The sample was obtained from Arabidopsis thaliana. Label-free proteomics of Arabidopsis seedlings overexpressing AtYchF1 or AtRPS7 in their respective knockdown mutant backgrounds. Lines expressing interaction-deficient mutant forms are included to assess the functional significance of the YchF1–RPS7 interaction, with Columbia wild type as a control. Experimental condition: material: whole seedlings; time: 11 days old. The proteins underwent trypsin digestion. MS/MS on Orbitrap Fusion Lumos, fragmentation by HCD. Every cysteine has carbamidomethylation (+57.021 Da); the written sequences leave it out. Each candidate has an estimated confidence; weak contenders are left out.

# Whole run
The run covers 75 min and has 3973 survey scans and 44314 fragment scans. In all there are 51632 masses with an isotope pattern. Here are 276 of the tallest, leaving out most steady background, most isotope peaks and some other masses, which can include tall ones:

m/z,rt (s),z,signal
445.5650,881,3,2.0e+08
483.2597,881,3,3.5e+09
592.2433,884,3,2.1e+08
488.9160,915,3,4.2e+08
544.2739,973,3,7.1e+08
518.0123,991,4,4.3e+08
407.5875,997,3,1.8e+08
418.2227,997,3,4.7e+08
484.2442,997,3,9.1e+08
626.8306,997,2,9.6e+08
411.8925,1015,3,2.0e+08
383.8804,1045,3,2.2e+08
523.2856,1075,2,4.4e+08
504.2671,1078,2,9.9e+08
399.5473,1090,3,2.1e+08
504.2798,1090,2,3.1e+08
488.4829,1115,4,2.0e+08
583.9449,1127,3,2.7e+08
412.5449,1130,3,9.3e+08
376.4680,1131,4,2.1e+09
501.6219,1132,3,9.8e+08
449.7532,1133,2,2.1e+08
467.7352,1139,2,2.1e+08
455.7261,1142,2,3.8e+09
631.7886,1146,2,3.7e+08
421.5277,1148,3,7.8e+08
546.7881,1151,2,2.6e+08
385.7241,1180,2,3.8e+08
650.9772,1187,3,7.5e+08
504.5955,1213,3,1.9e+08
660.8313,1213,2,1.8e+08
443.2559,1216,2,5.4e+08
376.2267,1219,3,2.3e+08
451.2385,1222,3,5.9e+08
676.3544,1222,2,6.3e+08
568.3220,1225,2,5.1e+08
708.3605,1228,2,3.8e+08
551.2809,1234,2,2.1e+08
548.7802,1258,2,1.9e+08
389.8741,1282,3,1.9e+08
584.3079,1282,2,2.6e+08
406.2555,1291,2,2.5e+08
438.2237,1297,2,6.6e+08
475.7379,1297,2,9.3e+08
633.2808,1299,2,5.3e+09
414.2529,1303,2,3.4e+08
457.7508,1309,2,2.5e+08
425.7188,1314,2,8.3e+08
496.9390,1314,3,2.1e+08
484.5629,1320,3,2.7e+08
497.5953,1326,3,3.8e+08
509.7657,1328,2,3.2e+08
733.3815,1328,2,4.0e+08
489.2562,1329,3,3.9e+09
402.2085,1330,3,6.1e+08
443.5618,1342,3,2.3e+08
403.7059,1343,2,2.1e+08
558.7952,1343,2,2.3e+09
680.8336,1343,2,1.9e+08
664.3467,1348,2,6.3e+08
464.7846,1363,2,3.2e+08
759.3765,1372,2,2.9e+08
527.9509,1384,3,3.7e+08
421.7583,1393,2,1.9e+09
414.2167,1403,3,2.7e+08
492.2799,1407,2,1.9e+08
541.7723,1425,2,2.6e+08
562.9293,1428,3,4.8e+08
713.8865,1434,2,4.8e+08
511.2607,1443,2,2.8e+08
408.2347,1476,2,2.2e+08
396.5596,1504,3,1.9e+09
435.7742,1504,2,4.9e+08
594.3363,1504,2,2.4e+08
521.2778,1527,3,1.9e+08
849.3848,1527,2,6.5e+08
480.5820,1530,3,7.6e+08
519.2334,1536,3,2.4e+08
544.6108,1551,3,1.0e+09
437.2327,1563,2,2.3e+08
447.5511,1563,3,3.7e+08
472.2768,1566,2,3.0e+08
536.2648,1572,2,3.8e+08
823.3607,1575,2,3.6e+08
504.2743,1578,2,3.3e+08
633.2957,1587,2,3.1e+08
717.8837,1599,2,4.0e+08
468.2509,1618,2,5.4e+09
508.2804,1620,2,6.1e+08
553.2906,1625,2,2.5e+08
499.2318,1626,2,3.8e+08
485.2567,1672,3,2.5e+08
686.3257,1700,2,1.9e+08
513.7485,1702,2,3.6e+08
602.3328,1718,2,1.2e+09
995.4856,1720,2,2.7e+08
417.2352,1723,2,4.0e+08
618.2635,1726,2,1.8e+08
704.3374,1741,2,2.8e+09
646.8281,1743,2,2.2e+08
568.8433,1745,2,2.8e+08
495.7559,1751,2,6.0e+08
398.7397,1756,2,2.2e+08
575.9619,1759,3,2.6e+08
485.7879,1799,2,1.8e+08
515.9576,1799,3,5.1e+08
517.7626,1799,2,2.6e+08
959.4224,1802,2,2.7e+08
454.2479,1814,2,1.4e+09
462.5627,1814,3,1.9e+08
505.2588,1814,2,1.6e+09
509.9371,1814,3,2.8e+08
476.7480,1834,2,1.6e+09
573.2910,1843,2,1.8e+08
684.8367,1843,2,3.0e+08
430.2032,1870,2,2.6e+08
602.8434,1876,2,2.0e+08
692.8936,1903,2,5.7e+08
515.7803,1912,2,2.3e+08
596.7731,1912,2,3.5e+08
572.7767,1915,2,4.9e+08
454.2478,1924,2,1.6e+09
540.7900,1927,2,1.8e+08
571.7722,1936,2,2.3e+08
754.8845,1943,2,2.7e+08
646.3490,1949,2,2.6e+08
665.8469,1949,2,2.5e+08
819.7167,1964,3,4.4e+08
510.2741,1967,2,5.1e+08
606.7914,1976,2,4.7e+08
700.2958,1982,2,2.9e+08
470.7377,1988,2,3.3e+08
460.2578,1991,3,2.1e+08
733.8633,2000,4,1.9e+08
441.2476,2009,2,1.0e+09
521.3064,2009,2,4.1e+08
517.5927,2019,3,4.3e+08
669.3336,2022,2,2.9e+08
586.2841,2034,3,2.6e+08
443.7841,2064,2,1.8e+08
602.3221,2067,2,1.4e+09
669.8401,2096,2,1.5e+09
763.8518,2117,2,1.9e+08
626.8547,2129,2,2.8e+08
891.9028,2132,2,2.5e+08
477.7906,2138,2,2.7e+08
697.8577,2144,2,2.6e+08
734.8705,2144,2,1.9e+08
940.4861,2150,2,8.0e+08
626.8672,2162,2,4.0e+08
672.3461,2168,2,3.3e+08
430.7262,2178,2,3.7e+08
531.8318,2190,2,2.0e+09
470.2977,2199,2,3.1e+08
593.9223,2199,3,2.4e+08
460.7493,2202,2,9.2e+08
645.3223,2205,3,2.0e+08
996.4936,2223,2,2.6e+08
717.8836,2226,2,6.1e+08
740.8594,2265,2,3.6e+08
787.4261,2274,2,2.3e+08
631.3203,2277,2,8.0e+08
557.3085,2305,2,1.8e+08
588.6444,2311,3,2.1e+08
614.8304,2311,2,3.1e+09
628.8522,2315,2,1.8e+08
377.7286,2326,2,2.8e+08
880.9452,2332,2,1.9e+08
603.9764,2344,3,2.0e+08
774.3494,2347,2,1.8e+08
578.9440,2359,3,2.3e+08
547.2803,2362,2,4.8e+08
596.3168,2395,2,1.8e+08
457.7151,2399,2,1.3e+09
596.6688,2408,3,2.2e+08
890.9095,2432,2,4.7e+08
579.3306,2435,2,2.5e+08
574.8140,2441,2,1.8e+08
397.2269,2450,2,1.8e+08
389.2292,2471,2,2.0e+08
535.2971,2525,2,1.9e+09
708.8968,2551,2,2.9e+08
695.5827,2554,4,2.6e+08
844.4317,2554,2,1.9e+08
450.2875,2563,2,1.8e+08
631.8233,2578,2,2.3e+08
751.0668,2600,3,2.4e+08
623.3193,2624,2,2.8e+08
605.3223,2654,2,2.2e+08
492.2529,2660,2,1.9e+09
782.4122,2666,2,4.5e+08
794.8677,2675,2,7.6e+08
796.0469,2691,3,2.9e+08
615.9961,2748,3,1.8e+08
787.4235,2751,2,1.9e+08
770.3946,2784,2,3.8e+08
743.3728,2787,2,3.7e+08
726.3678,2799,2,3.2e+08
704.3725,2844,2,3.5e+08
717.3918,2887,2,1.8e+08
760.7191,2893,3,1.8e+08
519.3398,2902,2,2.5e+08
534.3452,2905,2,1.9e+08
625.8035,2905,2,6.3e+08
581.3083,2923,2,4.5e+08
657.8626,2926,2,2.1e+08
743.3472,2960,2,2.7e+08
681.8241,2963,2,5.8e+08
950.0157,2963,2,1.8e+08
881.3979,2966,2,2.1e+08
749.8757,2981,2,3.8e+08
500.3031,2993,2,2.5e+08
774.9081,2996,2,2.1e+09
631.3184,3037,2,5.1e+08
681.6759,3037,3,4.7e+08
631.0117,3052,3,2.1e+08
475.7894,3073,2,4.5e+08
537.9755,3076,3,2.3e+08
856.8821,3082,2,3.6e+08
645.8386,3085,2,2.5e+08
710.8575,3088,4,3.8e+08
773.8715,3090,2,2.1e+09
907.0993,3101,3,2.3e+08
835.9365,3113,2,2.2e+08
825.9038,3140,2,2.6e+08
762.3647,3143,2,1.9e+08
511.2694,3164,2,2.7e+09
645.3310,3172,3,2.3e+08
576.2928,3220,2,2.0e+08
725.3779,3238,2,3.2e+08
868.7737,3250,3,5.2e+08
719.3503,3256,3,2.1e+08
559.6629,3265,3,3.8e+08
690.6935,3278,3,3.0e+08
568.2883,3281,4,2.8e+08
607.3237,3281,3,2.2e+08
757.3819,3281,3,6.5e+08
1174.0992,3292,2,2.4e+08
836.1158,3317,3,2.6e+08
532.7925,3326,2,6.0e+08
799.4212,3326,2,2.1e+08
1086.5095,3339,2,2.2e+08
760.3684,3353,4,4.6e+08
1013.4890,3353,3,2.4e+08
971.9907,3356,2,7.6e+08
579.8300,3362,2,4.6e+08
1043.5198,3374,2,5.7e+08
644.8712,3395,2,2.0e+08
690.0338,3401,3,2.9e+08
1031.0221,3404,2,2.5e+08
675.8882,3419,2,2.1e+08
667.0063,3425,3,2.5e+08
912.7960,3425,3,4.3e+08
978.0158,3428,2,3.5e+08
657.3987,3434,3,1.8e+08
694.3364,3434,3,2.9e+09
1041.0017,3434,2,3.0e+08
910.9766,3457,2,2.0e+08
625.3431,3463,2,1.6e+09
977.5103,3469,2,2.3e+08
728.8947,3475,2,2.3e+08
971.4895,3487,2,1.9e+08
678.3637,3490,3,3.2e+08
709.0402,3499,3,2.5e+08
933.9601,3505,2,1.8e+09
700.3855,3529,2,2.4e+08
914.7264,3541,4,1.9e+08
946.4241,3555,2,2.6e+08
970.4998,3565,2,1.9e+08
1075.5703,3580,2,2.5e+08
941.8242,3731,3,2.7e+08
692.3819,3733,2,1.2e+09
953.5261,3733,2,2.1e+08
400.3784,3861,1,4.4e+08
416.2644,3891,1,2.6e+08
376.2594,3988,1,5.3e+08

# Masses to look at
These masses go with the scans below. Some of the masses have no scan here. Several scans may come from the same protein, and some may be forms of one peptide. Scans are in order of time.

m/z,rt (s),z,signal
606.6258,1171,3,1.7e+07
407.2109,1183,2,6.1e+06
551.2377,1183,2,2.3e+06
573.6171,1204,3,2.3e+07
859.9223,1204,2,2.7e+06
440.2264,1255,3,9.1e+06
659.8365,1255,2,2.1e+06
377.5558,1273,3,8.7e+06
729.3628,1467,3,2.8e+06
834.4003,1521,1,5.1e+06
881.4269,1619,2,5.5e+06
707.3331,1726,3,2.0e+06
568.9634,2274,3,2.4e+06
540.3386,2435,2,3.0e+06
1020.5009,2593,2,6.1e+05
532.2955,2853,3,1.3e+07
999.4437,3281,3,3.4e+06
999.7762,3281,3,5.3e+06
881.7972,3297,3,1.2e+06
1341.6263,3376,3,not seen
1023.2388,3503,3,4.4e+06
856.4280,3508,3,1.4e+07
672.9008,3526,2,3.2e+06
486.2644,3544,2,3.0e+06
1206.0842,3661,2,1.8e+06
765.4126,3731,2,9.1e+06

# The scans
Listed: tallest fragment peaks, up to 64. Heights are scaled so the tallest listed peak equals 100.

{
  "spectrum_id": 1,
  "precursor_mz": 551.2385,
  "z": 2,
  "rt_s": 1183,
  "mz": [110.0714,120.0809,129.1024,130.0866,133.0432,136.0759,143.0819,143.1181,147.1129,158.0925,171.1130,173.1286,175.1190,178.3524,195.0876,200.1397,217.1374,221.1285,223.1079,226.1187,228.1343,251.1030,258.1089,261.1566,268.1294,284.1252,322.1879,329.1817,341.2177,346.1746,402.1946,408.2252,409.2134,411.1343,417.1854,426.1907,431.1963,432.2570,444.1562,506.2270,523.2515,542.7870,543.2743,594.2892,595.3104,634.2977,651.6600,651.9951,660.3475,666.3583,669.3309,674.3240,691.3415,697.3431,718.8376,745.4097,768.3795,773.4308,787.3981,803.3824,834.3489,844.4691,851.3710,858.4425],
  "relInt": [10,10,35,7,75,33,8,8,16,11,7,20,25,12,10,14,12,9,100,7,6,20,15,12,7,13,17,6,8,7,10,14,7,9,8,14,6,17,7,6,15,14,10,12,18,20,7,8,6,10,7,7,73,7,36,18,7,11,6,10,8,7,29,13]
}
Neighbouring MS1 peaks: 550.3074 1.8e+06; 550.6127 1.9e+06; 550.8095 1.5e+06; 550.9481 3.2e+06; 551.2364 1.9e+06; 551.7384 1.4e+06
ID: SYCPADFNK, very high, 99%
Fragment matches:
  223.11 a2
  133.04 immonium C(cam)
  691.34 y6
  129.10 y1-H2O
  136.08 immonium Y
  851.37 y7
  251.10 b2
  147.11 y1
  523.25 y4
  408.23 y3
  426.19 y7^2+
  284.13 internal-PAD
  261.16 y2
  594.29 y5
  120.08 immonium F
  411.13 b3
  417.19 y7-H2O^2+
  834.35 y7-NH3
  130.09 y1-NH3
  444.16 internal-CPAD
  346.17 y6^2+
  506.23 y4-NH3
  431.20 internal-PADF

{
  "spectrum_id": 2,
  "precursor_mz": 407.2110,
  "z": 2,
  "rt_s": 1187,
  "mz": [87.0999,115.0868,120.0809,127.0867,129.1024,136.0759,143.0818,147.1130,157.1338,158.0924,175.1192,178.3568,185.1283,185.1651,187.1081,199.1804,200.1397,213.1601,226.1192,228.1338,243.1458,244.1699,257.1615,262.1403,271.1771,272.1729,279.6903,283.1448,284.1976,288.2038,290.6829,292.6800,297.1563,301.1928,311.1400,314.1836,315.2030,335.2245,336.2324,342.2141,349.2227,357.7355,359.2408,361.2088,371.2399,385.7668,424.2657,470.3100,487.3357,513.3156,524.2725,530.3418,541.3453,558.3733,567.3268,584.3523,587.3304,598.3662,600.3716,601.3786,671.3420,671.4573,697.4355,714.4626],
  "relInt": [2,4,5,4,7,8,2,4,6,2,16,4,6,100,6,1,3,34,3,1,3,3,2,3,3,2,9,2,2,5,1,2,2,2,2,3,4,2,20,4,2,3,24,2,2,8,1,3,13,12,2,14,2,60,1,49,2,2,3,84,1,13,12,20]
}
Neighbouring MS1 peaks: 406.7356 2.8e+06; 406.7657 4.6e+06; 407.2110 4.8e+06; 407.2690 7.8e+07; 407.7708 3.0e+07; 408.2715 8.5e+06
ID: AAFYVDK, high, 90%
Fragment matches:
  136.08 immonium Y
  129.10 y1-H2O
  120.08 immonium F
  115.09 a2
  147.11 y1
  262.14 y2
  361.21 y3
  524.27 y4
  143.08 b2
  671.34 y5

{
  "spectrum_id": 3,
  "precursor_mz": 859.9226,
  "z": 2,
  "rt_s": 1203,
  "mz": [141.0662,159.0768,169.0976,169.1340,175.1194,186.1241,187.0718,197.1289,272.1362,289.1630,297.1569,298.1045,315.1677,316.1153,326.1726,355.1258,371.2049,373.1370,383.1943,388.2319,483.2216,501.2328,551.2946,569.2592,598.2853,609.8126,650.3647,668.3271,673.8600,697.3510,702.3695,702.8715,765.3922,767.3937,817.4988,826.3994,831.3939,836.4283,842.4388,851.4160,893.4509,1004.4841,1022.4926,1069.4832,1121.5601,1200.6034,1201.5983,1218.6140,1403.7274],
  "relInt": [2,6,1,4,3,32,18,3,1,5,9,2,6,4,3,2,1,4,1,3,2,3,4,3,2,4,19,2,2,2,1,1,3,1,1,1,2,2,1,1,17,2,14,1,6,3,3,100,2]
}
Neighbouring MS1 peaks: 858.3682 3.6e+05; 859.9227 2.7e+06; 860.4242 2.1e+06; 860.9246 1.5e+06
ID: GEEGKPVEGADVYVGGR, very high, 99%
Fragment matches:
  1218.61 y12
  186.12 internal-GK
  650.36 y6
  187.07 b2
  893.45 y9
  1022.49 y10
  297.16 internal-EGK-H2O
  315.17 internal-EGK
  159.08 a2
  1121.56 y11
  289.16 y3
  551.29 y5
  169.13 internal-PV-CO
  373.14 b4
  316.12 b3
  609.81 y12^2+
  1201.60 y12-NH3
  569.26 internal-PVEGAD
  765.39 y7
  175.12 y1
  501.23 b5
  197.13 internal-PV
  326.17 internal-PVE
  1200.60 y12-H2O
  388.23 y4
  483.22 b5-H2O
  673.86 y13^2+
  355.13 b4-H2O
  298.10 b3-H2O
  836.43 y8
  697.35 b7
  1004.48 y10-H2O
  598.29 b6
  1403.73 y14
  702.87 y14^2+ 13C
  272.14 y3-NH3
  702.37 y14^2+
  826.40 b8
  1069.48 b11
  383.19 internal-PVEG
  851.42 parent-NH3^2+
  371.20 y4-NH3

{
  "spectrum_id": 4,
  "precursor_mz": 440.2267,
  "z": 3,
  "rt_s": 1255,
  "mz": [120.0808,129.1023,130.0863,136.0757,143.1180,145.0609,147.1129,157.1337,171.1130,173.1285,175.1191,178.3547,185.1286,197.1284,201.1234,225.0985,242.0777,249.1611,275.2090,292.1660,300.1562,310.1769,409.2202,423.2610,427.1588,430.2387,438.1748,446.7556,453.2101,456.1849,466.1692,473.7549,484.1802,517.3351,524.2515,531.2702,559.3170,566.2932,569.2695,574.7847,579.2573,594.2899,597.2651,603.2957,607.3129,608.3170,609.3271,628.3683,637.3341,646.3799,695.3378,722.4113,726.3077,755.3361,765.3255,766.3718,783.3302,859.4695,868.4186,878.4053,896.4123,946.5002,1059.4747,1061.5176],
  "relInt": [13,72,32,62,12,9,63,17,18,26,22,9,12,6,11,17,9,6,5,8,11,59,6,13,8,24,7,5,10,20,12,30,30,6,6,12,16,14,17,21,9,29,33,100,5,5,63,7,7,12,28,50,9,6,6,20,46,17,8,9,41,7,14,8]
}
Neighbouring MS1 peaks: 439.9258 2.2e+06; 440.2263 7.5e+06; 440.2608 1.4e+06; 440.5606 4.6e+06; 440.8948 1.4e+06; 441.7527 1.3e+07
ID: IGSDSHIGEIYK, very high, 99%
Fragment matches:
  603.30 y11^2+
  129.10 y1-H2O
  147.11 y1
  609.33 y5
  136.08 immonium Y
  310.18 y2
  722.41 y6
  896.41 b9
  597.27 b6
  130.09 y1-NH3
  473.75 y8^2+
  594.29 y11-H2O^2+
  430.24 y7^2+
  574.78 y10^2+
  171.11 b2
  859.47 y7
  569.27 a6
  225.10 internal-SH
  423.26 y3
  531.27 y9^2+
  143.12 a2
  300.16 internal-IGE
  453.21 internal-DSHI
  145.06 internal-GS
  579.26 b6-H2O
  878.41 b9-H2O
  292.17 y2-H2O
  427.16 internal-SDSH
  868.42 a9
  946.50 y8

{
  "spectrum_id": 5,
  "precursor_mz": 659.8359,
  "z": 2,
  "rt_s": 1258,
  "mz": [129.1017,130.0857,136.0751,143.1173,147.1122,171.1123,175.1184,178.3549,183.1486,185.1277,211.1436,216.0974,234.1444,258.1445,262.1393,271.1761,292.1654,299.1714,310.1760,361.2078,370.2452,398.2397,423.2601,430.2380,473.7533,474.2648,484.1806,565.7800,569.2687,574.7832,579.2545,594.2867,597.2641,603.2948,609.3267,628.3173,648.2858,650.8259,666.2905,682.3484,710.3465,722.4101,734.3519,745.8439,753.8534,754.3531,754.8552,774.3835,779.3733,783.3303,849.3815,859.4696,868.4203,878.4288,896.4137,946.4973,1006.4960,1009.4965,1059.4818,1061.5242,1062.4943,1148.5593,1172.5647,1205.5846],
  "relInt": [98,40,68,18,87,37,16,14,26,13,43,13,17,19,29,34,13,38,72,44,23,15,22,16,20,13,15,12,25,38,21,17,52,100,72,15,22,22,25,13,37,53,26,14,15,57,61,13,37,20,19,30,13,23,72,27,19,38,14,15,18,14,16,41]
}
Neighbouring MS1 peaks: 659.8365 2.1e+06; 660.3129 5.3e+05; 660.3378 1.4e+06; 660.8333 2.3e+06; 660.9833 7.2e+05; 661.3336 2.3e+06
Same neutral mass as scan 4, in a different charge state and at about the same time. Recurring here: that scan's y5, y6, y7, y7^2+, y8, y8^2+, y10^2+ and y11^2+.
ID: IGSDSHIGEIYK, very high, 99%
Fragment matches:
  603.29 y11^2+
  129.10 y1-H2O
  147.11 y1
  310.18 y2
  609.33 y5
  896.41 b9
  136.08 immonium Y
  722.41 y6
  597.26 b6
  1205.58 y11
  130.09 y1-NH3
  1009.50 b10
  574.78 y10^2+
  171.11 b2
  710.35 b7
  859.47 y7
  946.50 y8
  569.27 a6
  650.83 parent-H2O^2+
  423.26 y3
  579.25 b6-H2O
  473.75 y8^2+
  258.14 b3
  143.12 a2
  594.29 y11-H2O^2+
  430.24 y7^2+
  1172.56 b11
  1061.52 y9
  1148.56 y10
  292.17 y2-H2O
  682.35 a7
  868.42 a9
  565.78 y10-H2O^2+

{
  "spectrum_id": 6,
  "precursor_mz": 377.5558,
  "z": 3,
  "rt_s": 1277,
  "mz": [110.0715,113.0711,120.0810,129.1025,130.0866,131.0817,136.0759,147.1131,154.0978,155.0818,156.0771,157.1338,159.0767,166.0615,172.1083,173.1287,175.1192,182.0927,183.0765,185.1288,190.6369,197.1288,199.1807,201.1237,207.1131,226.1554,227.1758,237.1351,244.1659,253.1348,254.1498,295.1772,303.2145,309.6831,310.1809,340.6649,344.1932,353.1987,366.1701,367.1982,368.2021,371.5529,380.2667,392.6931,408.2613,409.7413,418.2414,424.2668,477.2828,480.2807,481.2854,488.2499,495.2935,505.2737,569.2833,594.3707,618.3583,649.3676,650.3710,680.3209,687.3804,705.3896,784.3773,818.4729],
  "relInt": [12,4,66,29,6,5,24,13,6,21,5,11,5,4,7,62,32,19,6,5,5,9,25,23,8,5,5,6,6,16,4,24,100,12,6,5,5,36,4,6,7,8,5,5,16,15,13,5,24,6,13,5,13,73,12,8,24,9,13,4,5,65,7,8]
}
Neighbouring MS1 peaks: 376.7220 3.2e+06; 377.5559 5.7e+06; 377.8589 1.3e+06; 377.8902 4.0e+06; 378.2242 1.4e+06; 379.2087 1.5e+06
ID: QALISLSDKR, very high, 99%
Fragment matches:
  303.21 y2
  505.27 y4
  705.39 y6
  173.13 internal-IS-CO
  353.20 y6^2+
  175.12 y1
  199.18 internal-LI-CO
  618.36 y5
  295.18 b3-H2O
  201.12 internal-IS
  182.09 b2-H2O
  408.26 b4-H2O
  409.74 y7^2+
  418.24 y3
  495.29 b5-H2O
  309.68 y5^2+
  157.13 internal-AL-CO
  818.47 y7
  371.55 parent-H2O^3+
  172.11 a2
  183.08 b2-NH3
  227.18 internal-LI
  344.19 y6-H2O^2+
  488.25 y4-NH3
  185.13 internal-AL
  687.38 y6-H2O

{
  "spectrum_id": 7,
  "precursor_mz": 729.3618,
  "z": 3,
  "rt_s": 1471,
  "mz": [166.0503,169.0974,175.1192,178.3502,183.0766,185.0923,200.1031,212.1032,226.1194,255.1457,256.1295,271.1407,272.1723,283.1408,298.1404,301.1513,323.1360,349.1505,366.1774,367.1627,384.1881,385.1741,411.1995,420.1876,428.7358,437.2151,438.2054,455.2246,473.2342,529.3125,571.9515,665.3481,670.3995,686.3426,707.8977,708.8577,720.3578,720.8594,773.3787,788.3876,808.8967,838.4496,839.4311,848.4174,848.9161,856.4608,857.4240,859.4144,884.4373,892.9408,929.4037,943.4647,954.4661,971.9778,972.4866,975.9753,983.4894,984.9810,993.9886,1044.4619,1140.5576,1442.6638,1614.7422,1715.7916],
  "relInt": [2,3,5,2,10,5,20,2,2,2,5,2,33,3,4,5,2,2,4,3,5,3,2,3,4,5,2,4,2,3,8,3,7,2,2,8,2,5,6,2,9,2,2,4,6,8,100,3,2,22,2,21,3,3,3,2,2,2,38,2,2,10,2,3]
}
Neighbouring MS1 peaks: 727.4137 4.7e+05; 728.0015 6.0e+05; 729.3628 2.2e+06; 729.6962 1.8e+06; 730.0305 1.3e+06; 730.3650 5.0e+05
ID: AQTTAPAESTASVDADRLEPR, very high, 99%
Fragment matches:
  857.42 y16^2+
  993.99 y19^2+
  272.17 y2
  892.94 y17^2+
  943.46 y18^2+
  200.10 b2
  183.08 b2-NH3
  808.90 y15^2+
  708.86 y13^2+
  856.46 y7
  670.40 y5
  773.38 y14^2+
  848.92 y16-NH3^2+
  384.19 b4-H2O
  301.15 b3
  175.12 y1
  455.22 b5-H2O
  428.74 y7^2+
  848.42 y16-H2O^2+
  298.14 internal-PAE
  283.14 b3-H2O
  385.17 b4-NH3
  665.35 y12^2+
  169.10 internal-AP
  954.47 y8-NH3
  255.15 y2-NH3
  1140.56 y10-NH3
  984.98 y19-H2O^2+
  839.43 y7-NH3
  884.44 b18-H2O^2+
  473.23 b5
  838.45 y7-H2O

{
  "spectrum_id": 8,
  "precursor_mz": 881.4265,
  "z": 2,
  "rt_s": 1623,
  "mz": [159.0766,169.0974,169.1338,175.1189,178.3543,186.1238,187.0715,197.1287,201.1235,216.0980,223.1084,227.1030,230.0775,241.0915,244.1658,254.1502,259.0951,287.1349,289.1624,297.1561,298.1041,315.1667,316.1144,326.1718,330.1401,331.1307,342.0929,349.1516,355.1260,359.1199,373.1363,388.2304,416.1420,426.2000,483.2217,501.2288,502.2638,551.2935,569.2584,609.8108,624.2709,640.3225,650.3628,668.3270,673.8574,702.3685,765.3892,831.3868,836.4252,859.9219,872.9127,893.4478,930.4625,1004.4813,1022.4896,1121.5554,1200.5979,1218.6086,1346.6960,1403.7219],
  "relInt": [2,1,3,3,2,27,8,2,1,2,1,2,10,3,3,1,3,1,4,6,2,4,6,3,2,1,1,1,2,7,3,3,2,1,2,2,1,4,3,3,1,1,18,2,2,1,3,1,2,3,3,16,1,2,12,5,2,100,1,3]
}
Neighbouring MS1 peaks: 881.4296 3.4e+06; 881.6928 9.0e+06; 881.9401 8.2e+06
Compared with scan 3, the neutral mass is about 43.01 Da heavier. Recurring here: that scan's y9, y10, y11, y12, y12^2+, y13^2+, y14 and y14^2+. Shifted by that mass: that scan's b2 to 230.08, b3 to 359.12, b4 to 416.14.
ID: (carb)-GEEGKPVEGADVYVGGR, high, 90%
Fragment matches:
  1218.61 y12
  186.12 internal-GK
  650.36 y6
  893.45 y9
  1022.49 y10
  230.08 b2
  187.07 internal-EG
  359.12 b3
  297.16 internal-EGK-H2O
  316.11 internal-EEG
  1121.56 y11
  315.17 internal-EGK
  289.16 y3
  551.29 y5
  765.39 y7
  872.91 parent-NH3^2+
  569.26 internal-PVEGAD
  1403.72 y14
  373.14 internal-EGAD
  326.17 internal-PVE
  609.81 y12^2+
  388.23 y4
  259.10 internal-EE
  169.13 internal-PV-CO
  175.12 y1
  1200.60 y12-H2O
  298.10 internal-EEG-H2O
  197.13 internal-PV
  1004.48 y10-H2O
  836.43 y8
  673.86 y13^2+
  159.08 internal-EG-CO
  416.14 b4
  702.37 y14^2+
  1346.70 y13
  426.20 b8-H2O^2+

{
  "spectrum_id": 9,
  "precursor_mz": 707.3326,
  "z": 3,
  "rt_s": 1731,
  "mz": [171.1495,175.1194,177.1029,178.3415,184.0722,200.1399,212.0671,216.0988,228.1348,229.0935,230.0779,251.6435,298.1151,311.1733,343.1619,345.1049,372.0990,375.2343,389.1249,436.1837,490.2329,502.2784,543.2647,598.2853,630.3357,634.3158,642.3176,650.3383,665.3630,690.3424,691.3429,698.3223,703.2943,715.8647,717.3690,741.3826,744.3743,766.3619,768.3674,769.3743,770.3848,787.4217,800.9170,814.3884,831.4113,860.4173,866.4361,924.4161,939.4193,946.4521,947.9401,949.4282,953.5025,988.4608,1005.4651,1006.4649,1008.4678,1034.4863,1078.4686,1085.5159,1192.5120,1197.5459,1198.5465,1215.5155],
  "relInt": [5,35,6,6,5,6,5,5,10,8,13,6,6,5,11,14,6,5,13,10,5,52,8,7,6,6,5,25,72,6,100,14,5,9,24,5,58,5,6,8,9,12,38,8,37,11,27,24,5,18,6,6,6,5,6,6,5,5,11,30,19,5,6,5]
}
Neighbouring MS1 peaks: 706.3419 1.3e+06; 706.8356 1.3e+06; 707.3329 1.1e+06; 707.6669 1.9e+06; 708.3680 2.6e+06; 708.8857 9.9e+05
ID: NNCMLGMGSGQPNRVESLR, high, 90%
Fragment matches:
  744.37 y14^2+
  800.92 y15^2+
  175.12 y1
  866.44 y16^2+
  650.34 y12^2+
  946.45 y17^2+
  389.12 b3
  715.86 y13^2+
  229.09 b2
  372.10 b3-NH3
  212.07 b2-NH3
  375.23 y3

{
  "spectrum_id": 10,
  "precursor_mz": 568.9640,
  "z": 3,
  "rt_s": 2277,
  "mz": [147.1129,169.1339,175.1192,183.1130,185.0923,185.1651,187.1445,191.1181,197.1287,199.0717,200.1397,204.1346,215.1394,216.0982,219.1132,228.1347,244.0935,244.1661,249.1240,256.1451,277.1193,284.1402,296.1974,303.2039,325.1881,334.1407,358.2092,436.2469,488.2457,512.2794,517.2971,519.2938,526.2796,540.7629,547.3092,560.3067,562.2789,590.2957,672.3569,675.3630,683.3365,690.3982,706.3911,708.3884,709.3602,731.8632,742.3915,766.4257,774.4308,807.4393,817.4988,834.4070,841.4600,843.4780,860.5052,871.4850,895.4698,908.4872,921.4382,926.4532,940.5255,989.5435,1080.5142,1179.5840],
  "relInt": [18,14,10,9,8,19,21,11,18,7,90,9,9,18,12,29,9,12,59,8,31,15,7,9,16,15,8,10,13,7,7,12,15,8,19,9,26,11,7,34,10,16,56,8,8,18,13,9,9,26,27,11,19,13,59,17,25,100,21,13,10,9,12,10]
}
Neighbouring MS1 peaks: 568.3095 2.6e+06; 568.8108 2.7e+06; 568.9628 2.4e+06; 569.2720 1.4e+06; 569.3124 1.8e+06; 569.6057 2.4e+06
ID: FAVDKDGTPVLCLNR, high, 90%
Fragment matches:
  675.36 y5
  562.28 y4
  871.49 y7
  219.11 b2
  834.41 b8
  191.12 a2
  436.25 y7^2+
  175.12 y1
  774.43 y6
Apparently also in the isolation window: VPVVAAYVYR/2 at m/z 568.83, with b2 197.13, b3 296.20, y6 742.39, y7 841.46, y8 940.53

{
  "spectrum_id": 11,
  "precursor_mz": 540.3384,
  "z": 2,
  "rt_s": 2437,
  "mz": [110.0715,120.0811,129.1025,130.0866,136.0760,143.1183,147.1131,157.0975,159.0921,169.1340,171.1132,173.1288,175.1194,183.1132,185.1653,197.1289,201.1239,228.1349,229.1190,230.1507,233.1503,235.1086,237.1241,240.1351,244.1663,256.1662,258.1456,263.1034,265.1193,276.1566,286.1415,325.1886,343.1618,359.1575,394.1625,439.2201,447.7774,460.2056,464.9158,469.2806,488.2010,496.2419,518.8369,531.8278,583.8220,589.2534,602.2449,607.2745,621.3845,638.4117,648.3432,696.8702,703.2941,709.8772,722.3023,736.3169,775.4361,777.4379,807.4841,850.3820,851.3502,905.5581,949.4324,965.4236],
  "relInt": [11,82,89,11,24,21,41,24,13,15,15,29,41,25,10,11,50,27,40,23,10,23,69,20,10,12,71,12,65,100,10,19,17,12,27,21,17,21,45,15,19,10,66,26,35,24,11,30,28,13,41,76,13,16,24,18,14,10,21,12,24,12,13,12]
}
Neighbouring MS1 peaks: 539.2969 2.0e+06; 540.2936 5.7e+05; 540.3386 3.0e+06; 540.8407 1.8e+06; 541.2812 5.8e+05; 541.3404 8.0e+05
ID: (carb)-LVSVPRPIR, low, 45%
Fragment matches:
  129.10 a1
  175.12 y1
  621.38 y5-NH3
  531.83 parent-NH3^2+
  157.10 b1
  807.48 y7-NH3
  325.19 b3-H2O
  638.41 y5
  905.56 b8
  256.17 b2

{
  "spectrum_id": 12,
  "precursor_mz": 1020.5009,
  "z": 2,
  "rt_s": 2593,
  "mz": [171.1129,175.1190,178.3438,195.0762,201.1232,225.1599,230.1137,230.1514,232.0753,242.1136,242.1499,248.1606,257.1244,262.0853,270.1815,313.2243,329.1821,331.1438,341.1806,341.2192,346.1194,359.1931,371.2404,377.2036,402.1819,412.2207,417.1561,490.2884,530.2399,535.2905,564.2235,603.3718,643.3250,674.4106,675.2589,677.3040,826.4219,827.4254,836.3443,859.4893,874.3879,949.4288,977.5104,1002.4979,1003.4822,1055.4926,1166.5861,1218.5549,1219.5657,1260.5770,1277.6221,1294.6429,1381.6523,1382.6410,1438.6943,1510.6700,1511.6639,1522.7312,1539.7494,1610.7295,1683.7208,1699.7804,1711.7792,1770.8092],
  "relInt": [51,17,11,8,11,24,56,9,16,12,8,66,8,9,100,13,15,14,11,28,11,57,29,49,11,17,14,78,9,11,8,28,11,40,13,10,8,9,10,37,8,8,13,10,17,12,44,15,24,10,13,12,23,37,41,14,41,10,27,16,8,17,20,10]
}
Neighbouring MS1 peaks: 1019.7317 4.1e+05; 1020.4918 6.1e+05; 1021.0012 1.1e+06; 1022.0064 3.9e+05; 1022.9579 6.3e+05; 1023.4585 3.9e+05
ID: GLVACTGSQFCGQAIIETK, very high, 99%
Fragment matches:
  270.18 b3
  490.29 y4
  248.16 y2
  359.19 y3-H2O
  171.11 b2
  377.20 y3
  1166.59 y10
  1438.69 y13
  674.41 y6
  859.49 y8
  341.22 b4
  603.37 y5
  1539.75 y14
  1699.78 y15
  232.08 internal-AC
  331.14 internal-VAC
  417.16 internal-CGQA
  1277.62 y11-NH3
  313.22 a4
  1294.64 y11
  346.12 internal-CGQ
  1770.81 y16
  1002.50 y9-NH3
  1522.73 y14-NH3
  230.15 y2-H2O
  262.09 internal-CT
  257.12 internal-GQA

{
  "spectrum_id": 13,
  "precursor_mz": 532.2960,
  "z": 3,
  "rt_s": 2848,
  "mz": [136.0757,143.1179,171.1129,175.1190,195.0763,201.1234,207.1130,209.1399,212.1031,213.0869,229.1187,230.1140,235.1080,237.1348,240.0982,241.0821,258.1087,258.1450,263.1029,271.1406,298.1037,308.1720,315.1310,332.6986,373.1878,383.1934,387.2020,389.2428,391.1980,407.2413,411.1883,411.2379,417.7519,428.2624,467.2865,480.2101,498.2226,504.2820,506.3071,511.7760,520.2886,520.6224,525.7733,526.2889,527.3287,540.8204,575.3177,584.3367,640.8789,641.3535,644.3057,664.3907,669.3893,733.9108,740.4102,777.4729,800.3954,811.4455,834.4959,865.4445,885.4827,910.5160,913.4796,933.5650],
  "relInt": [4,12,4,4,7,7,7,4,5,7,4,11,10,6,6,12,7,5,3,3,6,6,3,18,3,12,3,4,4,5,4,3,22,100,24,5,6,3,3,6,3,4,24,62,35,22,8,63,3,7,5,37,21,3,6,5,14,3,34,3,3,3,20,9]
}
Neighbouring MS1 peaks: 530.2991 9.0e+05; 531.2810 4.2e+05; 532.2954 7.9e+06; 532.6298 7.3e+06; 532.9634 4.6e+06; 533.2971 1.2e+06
ID: QEGLSFVGLHVPVGR, very high, 99%
Fragment matches:
  428.26 y4
  584.34 y11^2+
  526.29 parent-H2O^3+
  664.39 y6
  527.33 y5
  834.50 y8
  525.77 b10-H2O^2+
  467.29 y9^2+
  540.82 y10^2+
  417.75 y8^2+
  669.39 y13^2+
  913.48 b9-H2O
  332.70 y6^2+
  800.40 b8-H2O
  143.12 internal-GL-CO
  241.08 b2-NH3
  230.11 a2
  235.11 internal-SF
  933.57 y9
  258.11 b2
  201.12 internal-LS
  207.11 internal-SF-CO
  498.22 b5-NH3
  237.13 internal-HV
  240.10 b2-H2O
  308.17 internal-GLH
  298.10 b3-NH3
  644.31 b6-H2O
  777.47 y7
  258.15 internal-GLS
  407.24 internal-VGLH
  391.20 internal-SFVG
  389.24 y7^2+
  411.19 b4-NH3
  175.12 y1
  171.11 internal-GL
  209.14 internal-HV-CO
  640.88 y12^2+
  733.91 y14^2+
  315.13 b3
  411.24 y4-NH3

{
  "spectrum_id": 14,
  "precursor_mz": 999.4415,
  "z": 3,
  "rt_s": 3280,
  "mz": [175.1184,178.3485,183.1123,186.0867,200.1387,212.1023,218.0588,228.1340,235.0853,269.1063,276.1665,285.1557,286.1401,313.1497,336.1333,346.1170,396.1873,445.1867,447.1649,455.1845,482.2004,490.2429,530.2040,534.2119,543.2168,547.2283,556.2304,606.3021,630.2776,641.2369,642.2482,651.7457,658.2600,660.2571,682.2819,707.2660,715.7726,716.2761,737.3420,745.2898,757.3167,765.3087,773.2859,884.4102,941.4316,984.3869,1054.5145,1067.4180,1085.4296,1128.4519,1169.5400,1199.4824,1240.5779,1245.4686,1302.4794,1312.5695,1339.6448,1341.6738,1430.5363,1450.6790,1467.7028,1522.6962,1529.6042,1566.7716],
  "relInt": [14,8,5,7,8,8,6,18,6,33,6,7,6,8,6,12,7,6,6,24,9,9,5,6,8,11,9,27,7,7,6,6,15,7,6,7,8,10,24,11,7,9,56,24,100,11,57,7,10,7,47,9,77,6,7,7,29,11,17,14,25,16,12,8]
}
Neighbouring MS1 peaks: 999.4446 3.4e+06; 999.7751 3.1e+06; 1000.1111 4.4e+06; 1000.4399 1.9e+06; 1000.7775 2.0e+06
ID: MHWTGCPNTCGQVQVADIGFMGCLTR, very high, 99%
Fragment matches:
  941.43 y8
  1240.58 y11
  1054.51 y9
  773.29 b6
  1169.54 y10
  269.11 b2
  1339.64 y12
  606.30 y5
  1467.70 y13
  455.18 b3
  737.34 y6
  884.41 y7
  228.13 internal-QV
  1430.54 b12
  658.26 internal-PNTCGQ
  175.12 y1
  1450.68 y13-NH3
  346.12 internal-CGQ
  1529.60 b13
  984.39 b8
  745.29 a6
  1085.43 b9
  716.28 b12^2+ 13C
  765.31 b13^2+
  556.23 b4
  200.14 internal-QV-CO
  212.10 internal-PN
  313.15 internal-PNT
  1566.77 y14
  715.77 b12^2+
  543.22 b9^2+
  1067.42 b9-H2O
  186.09 internal-GQ
  285.16 internal-GQV
  707.27 b12-NH3^2+
  1302.48 b11
  286.14 internal-VAD
  276.17 y2
  534.21 b9-H2O^2+
  651.75 b11^2+
  218.06 internal-GC
  447.16 internal-TCGQ
  1245.47 b10
  445.19 internal-CGQV
  530.20 internal-PNTCG
Apparently also in the isolation window: TDHQPIKEGALGNIPIIAFCDTDSPMR/3 at m/z 999.49, with b4 482.20, y4 490.24, y10 1199.48, y11 1312.57, y13 1522.70

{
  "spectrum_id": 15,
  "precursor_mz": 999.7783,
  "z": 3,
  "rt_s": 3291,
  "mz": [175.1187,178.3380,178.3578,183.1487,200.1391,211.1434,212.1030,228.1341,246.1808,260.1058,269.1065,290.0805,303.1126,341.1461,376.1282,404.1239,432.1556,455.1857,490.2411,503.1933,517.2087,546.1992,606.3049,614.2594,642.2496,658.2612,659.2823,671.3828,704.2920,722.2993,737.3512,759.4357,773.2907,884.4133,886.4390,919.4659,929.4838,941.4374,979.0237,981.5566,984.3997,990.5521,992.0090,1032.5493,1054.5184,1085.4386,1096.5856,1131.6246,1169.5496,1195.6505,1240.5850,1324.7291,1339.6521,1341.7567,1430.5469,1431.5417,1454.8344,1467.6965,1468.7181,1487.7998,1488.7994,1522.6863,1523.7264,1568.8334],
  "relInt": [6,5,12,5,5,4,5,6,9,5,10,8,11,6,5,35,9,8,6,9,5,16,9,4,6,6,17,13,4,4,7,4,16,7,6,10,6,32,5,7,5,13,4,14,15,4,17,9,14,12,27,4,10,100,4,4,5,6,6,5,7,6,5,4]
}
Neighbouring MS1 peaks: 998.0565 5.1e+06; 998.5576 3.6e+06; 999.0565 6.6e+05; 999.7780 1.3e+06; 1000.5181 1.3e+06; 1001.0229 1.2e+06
ID: MHWTGCPNTCGQVQVADIGFMGCLTR picked at isotope +1, very high, 99%
Fragment matches:
  941.44 y8
  1240.59 y11
  773.29 b6
  1054.52 y9
  1169.55 y10
  1339.65 y12
  269.11 b2
  606.30 y5
  455.19 b3
  737.35 y6
  884.41 y7
  175.12 y1
  658.26 internal-PNTCGQ
  1467.70 y13
  376.13 internal-NTC
  984.40 b8
  1085.44 b9
  1431.54 b12 13C
  1430.55 b12

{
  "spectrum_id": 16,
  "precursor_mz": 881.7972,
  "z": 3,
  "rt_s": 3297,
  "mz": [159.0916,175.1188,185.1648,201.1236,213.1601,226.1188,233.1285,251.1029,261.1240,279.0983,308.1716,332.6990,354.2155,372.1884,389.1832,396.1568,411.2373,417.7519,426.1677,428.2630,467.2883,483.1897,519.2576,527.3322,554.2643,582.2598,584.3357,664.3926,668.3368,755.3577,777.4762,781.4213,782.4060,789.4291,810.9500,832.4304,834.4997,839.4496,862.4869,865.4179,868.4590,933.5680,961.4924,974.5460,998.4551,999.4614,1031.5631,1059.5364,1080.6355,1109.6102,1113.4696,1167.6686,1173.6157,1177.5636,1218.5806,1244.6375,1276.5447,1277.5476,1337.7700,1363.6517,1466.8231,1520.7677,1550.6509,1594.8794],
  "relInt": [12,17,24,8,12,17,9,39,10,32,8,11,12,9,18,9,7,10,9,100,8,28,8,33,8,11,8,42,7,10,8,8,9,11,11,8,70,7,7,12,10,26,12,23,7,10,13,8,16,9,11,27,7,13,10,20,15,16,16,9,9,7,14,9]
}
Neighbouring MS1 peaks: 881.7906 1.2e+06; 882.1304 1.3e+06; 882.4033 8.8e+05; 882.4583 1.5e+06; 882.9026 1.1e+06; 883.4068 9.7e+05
Compared with scan 13, the neutral mass is about 1048.50 Da heavier. Shared peaks include scan 13's y6, y6^2+, y7, y8, y8^2+, y9, y9^2+ and y11^2+.
ID: DYFGVNPQKQEGLSFVGLHVPVGR, very high, 99%
Fragment matches:
  428.26 y4
  834.50 y8
  664.39 y6
  251.10 a2
  527.33 y5
  279.10 b2
  483.19 b4
  1167.67 y11
  933.57 y9
  974.55 y18^2+
  226.12 internal-PQ
  175.12 y1
  1337.77 y13
  1080.64 y10
  1177.56 b10
  1031.56 y19^2+
  354.22 internal-PQK
  582.26 b5
  332.70 y6^2+
  789.43 y15-NH3^2+
  417.75 y8^2+
  1466.82 y14
  426.17 b3
  1109.61 y21^2+
  1594.88 y15
  554.26 a5
  201.12 internal-LS
  467.29 y9^2+
  777.48 y7
  308.17 internal-GLH
  584.34 y11^2+
  668.34 internal-PQKQEG
  411.24 y4-NH3

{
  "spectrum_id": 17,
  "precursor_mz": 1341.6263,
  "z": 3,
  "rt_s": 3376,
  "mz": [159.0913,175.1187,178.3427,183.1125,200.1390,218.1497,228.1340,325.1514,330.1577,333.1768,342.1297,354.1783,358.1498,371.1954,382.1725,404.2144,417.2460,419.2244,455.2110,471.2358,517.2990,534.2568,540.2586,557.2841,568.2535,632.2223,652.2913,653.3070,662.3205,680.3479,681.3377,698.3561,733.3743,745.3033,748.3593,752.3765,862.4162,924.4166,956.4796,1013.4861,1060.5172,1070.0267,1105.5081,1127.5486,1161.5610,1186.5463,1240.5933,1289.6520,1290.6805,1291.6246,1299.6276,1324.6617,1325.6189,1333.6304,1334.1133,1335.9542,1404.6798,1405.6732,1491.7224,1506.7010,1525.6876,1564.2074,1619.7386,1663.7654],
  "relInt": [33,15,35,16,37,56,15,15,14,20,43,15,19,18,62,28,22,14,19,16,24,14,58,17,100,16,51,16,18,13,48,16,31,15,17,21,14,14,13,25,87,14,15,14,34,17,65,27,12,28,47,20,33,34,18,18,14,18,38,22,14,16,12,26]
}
ID: QVGGGWLAQDSDDLTPEDISFNSVSDKTPTESELADAK, high, 90%
Fragment matches:
  568.25 b6-NH3
  1060.52 y10
  1240.59 y23^2+
  382.17 b5-NH3
  218.15 y2
  681.34 b7-NH3
  342.13 internal-PED
  1491.72 y14
  200.14 a2
  1161.56 y11
  159.09 immonium W
  733.37 y7
  404.21 y4
  1289.65 y12
  1013.49 y19^2+
  517.30 y5
  752.38 b8-NH3
  333.18 y3
  455.21 internal-PEDI
  358.15 internal-GGGW
  1335.95 parent-NH3^3+
  1405.67 y13 13C
  371.20 internal-LADA
  698.36 b7
  228.13 b2
  325.15 b4-NH3
  1070.03 y20^2+
  862.42 y8
  1525.69 b15-H2O
  1404.68 y13
  1127.55 y21^2+
  680.35 b7-H2O

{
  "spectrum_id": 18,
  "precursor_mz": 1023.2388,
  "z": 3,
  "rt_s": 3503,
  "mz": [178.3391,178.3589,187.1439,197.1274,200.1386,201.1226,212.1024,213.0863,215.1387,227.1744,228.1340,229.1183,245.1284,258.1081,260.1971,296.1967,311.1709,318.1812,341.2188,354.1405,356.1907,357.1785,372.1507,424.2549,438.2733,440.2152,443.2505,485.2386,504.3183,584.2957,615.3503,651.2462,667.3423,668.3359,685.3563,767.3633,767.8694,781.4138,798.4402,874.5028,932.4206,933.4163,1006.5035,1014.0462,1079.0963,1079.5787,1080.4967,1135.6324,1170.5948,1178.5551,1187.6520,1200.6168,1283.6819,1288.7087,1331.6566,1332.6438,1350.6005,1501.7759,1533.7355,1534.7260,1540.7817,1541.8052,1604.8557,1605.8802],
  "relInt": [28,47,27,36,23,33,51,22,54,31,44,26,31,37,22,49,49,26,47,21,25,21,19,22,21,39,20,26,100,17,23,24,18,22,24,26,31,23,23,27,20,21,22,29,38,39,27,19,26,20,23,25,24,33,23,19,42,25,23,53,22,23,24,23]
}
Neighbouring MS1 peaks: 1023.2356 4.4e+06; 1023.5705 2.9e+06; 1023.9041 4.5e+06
ID: LTVEQNIIIPNVETSKTEALLQEPFLK, high, 90%
Fragment matches:
  504.32 y4
  215.14 b2
  311.17 internal-PNV
  296.20 b3-H2O
  341.22 internal-NII
  440.22 internal-PNVE
  1079.10 y19^2+
  197.13 b2-H2O
  1288.71 y11
  1014.05 y18-NH3^2+
  874.50 y7
  187.14 a2
  485.24 internal-EQNI
  356.19 internal-QNI
  685.36 b6
  615.35 y5-H2O
  781.41 b7-NH3
  1187.65 y10
  798.44 b7
  260.20 y2
  424.25 internal-IPNV
  438.27 internal-IIPN
  354.14 internal-EQN-H2O
  357.18 internal-VEQ
  443.25 b4
  372.15 internal-EQN
  1135.63 y20^2+
  667.34 b6-H2O

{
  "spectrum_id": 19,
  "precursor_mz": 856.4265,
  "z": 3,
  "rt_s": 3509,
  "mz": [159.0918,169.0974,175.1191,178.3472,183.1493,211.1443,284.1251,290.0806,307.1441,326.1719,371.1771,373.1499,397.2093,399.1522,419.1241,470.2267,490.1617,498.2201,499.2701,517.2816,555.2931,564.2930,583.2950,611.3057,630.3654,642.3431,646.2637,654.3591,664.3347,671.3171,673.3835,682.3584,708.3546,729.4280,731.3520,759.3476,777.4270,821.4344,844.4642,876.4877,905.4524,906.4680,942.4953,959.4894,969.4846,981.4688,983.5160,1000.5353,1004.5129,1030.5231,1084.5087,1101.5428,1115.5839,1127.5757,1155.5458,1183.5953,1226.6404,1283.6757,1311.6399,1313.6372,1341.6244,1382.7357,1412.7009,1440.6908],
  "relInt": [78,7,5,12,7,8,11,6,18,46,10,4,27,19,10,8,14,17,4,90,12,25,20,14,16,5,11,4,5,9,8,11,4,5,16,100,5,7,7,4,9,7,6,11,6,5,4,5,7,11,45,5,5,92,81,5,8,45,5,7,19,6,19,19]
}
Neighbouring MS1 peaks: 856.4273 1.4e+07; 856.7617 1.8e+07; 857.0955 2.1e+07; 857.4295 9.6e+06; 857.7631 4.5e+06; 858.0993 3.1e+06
ID: RCEEAIPLDAWVPADDVLPLCK, very high, 99%
Fragment matches:
  759.35 b6
  1127.58 y10
  517.28 y4
  1155.55 b10
  159.09 immonium W
  326.17 internal-PLD
  1084.51 b9
  397.21 internal-PLDA
  564.29 y10^2+
  399.15 internal-PADD
  1412.70 a12
  1341.62 b11
  1440.69 b12
  307.14 y2
  498.22 internal-PADDV
  731.35 a6
  630.37 y5
  611.31 internal-PADDVL
  490.16 internal-CEEA
  555.29 y10-H2O^2+
  682.36 internal-PLDAWV
  959.49 y8
  646.26 b5
  1030.52 y9
  284.13 internal-PAD
  419.12 internal-CEE
  371.18 internal-PLC
  671.32 b11^2+
  1226.64 y11
  211.14 internal-IP
  1313.64 a11
  844.46 y7
  183.15 internal-IP-CO
  169.10 internal-PA
  290.08 internal-CE
  969.48 b8
  729.43 y6
  373.15 internal-DAW
  499.27 y4-H2O

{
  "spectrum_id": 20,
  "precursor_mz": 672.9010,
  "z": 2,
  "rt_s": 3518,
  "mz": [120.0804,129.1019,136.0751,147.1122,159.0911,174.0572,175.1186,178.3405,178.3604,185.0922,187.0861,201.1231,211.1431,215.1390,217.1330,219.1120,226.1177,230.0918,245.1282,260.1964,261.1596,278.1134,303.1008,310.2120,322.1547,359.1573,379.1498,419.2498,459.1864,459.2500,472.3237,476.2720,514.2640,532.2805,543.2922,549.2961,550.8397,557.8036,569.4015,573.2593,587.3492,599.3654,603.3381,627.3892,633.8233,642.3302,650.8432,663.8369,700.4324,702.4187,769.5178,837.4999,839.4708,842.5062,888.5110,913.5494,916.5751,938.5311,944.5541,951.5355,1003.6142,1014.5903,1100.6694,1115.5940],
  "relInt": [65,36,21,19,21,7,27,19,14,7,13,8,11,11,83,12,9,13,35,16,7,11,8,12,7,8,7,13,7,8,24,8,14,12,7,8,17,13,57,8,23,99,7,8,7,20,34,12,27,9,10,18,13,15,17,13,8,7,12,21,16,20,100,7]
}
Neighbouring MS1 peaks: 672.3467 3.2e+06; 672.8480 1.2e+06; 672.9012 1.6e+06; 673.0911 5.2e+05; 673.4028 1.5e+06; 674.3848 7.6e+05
ID: FPPSFTVPLVLK, very high, 99%
Fragment matches:
  1100.67 y10
  599.37 y11^2+
  217.13 a2
  120.08 immonium F
  569.40 y5
  129.10 y1-H2O
  245.13 b2
  147.11 y1
  550.84 y10^2+
  260.20 y2
  1003.61 y9
  310.21 internal-VPL
  211.14 internal-PL
  769.52 y7
  201.12 internal-TV
  185.09 internal-PS

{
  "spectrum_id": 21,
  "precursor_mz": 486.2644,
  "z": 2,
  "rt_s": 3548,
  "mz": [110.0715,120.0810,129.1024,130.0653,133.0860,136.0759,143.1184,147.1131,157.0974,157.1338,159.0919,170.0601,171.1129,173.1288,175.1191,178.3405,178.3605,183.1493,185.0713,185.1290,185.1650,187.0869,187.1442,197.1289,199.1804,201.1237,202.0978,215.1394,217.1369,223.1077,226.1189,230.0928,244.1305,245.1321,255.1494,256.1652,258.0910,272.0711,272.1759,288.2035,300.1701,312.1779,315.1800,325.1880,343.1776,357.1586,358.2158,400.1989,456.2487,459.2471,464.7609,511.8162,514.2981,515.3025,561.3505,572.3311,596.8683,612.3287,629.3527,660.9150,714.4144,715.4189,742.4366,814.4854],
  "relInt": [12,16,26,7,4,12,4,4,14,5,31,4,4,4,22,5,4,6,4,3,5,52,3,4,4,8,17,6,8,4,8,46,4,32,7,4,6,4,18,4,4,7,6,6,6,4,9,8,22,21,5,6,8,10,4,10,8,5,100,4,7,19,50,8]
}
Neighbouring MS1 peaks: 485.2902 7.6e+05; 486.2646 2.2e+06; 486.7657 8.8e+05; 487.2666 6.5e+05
ID: (carb)-WLGLFHR, high, 85%
Fragment matches:
  629.35 y5
  742.44 y6
  230.09 b1
  159.09 immonium W
  175.12 y1
  459.25 y3
  202.10 a1
  120.08 immonium F
  110.07 immonium H
  572.33 y4
  400.20 b3
  312.18 y2
  343.18 b2
  315.18 y5^2+
  612.33 y5-NH3
  171.11 internal-LG
  143.12 internal-LG-CO

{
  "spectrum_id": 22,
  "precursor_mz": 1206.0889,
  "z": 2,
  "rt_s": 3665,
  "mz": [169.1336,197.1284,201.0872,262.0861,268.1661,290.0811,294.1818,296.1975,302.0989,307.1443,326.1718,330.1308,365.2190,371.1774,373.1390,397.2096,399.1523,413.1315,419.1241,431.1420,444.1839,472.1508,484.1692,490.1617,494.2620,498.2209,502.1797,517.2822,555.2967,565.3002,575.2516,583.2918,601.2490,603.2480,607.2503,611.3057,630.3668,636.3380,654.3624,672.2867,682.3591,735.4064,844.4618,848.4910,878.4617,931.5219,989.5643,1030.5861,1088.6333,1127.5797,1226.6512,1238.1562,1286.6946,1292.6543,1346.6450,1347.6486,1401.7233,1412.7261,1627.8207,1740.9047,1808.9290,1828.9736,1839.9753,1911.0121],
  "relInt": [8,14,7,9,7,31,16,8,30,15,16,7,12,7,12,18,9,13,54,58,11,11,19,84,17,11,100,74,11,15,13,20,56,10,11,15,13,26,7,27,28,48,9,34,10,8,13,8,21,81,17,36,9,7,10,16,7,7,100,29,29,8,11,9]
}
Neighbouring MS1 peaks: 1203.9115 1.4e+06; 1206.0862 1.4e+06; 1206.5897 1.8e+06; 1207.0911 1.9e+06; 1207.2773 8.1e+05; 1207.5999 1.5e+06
Compared with scan 19, this peptide measures about 156.09 Da lighter. Recurring here: scan 19's y2, y4, y5, y7, y10 and y11. Shifted by that mass: that scan's b5 to 490.16 (b4 here), b6 to 603.25 (b5 here).
ID: CEEAIPLDAWVPADDVLPLCK, very high, 99%
Fragment matches:
  490.16 b4
  1127.58 y10
  517.28 y4
  419.12 b3
  290.08 b2
  302.10 internal-ADD
  1808.93 y16
  682.36 internal-PLDAWV
  583.29 internal-PLDAW
  397.21 internal-PLDA
  1226.65 y11
  326.17 internal-PLD
  307.14 y2
  611.31 internal-PADDVL
  630.37 y5
  575.25 a5
  472.15 b4-H2O
  498.22 internal-PADDV
  603.25 b5
  262.09 a2
  844.46 y7
  399.15 internal-PADD
  330.13 internal-EEA
  1412.73 y12
  268.17 internal-VPA
  371.18 internal-PLC

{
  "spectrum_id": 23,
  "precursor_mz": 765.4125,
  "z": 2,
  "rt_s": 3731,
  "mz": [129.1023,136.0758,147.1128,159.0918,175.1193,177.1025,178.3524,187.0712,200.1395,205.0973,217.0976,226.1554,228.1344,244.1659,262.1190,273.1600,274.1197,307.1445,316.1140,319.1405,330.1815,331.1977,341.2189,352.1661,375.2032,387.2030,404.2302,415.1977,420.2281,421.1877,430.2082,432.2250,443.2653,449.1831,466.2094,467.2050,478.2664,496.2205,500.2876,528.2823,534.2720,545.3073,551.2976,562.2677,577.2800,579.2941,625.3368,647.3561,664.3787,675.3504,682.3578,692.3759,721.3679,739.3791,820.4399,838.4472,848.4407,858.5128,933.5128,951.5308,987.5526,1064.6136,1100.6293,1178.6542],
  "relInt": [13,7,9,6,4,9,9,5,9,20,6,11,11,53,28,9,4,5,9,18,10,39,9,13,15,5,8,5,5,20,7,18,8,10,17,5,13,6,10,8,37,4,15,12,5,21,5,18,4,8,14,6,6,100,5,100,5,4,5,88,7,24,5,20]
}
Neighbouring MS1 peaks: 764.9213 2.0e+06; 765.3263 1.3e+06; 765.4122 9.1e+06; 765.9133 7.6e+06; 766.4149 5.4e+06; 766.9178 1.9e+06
ID: FGFNLLVGGFFSPK, very high, 99%
Fragment matches:
  739.38 y7
  838.45 y8
  951.53 y9
  244.17 y2
  331.20 y3
  262.12 internal-FN
  1064.61 y10
  579.29 b5
  1178.65 y11
  205.10 b2
  319.14 internal-GFN
  432.23 internal-GFNL
  466.21 b4
  375.20 internal-FNL
  551.30 a5
  682.36 y6
  478.27 y4
  129.10 y1-H2O
  352.17 b3
  562.27 b5-NH3
  228.13 internal-NL
  226.16 y2-H2O
  449.18 b4-NH3
  147.11 y1
  341.22 internal-NLL
  200.14 internal-NL-CO
  177.10 a2
  675.35 b6-NH3
  692.38 b6
  721.37 y7-H2O
  625.34 y5
  820.44 y8-H2O
  933.51 y9-H2O
  664.38 a6

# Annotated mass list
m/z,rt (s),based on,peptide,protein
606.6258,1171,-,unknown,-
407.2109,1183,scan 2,AAFYVDK,MGS-like domain-containing protein (A0A5S9X4B6)
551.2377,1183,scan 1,SYCPADFNK,GLUTRBP
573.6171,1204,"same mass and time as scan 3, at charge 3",GEEGKPVEGADVYVGGR,NIR1
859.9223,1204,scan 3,GEEGKPVEGADVYVGGR,NIR1
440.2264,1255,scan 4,IGSDSHIGEIYK,NIR1
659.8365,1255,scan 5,IGSDSHIGEIYK,NIR1
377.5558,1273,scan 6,QALISLSDKR,MGS-like domain-containing protein (A0A5S9X4B6)
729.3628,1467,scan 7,AQTTAPAESTASVDADRLEPR,NIR1
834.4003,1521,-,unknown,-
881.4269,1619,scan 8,(carb)-GEEGKPVEGADVYVGGR,NIR1
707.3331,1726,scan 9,NNCMLGMGSGQPNRVESLR,MGS-like domain-containing protein (A0A5S9X4B6)
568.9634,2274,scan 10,FAVDKDGTPVLCLNR,GLUTRBP
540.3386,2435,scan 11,(carb)-LVSVPRPIR (only a guess),"NIR1, if the peptide is right"
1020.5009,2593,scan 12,GLVACTGSQFCGQAIIETK,NIR1
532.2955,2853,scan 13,QEGLSFVGLHVPVGR,NIR1
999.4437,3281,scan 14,MHWTGCPNTCGQVQVADIGFMGCLTR,NIR1
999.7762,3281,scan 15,MHWTGCPNTCGQVQVADIGFMGCLTR picked at isotope +1,NIR1
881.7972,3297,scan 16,DYFGVNPQKQEGLSFVGLHVPVGR,NIR1
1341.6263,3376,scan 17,QVGGGWLAQDSDDLTPEDISFNSVSDKTPTESELADAK,MGS-like domain-containing protein (A0A5S9X4B6)
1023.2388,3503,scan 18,LTVEQNIIIPNVETSKTEALLQEPFLK,NIR1
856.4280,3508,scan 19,RCEEAIPLDAWVPADDVLPLCK,NIR1
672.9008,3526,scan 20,FPPSFTVPLVLK,MGS-like domain-containing protein (A0A5S9X4B6)
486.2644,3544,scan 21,(carb)-WLGLFHR,NIR1
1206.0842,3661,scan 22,CEEAIPLDAWVPADDVLPLCK,NIR1
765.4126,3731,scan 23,FGFNLLVGGFFSPK,NIR1

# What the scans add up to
- Scans 1 and 10: 2 peptides of Glutamyl-tRNA reductase-binding protein, chloroplastic (GLUTRBP, Q9LU39). These scans cover residues 93-107 and 290-298 of its 317 residues.
- Scans 2, 6, 9, 17 and 20: 5 peptides of MGS-like domain-containing protein (At2g35040, A0A5S9X4B6). These scans cover residues 73-82, 269-280, 293-299, 449-486 and 505-523 of its 596 residues.
- Scans 3, 4, 5, 7, 8, 12, 13, 14, 15, 16, 18, 19, 21, 22 and 23: 12 peptides of Ferredoxin--nitrite reductase, chloroplastic (NIR1, Q39161). These scans cover residues 29-49, 115-121, 278-313, 375-398, 421-447, 460-478 and 500-554 of its 586 residues. Scan 11 may belong here too.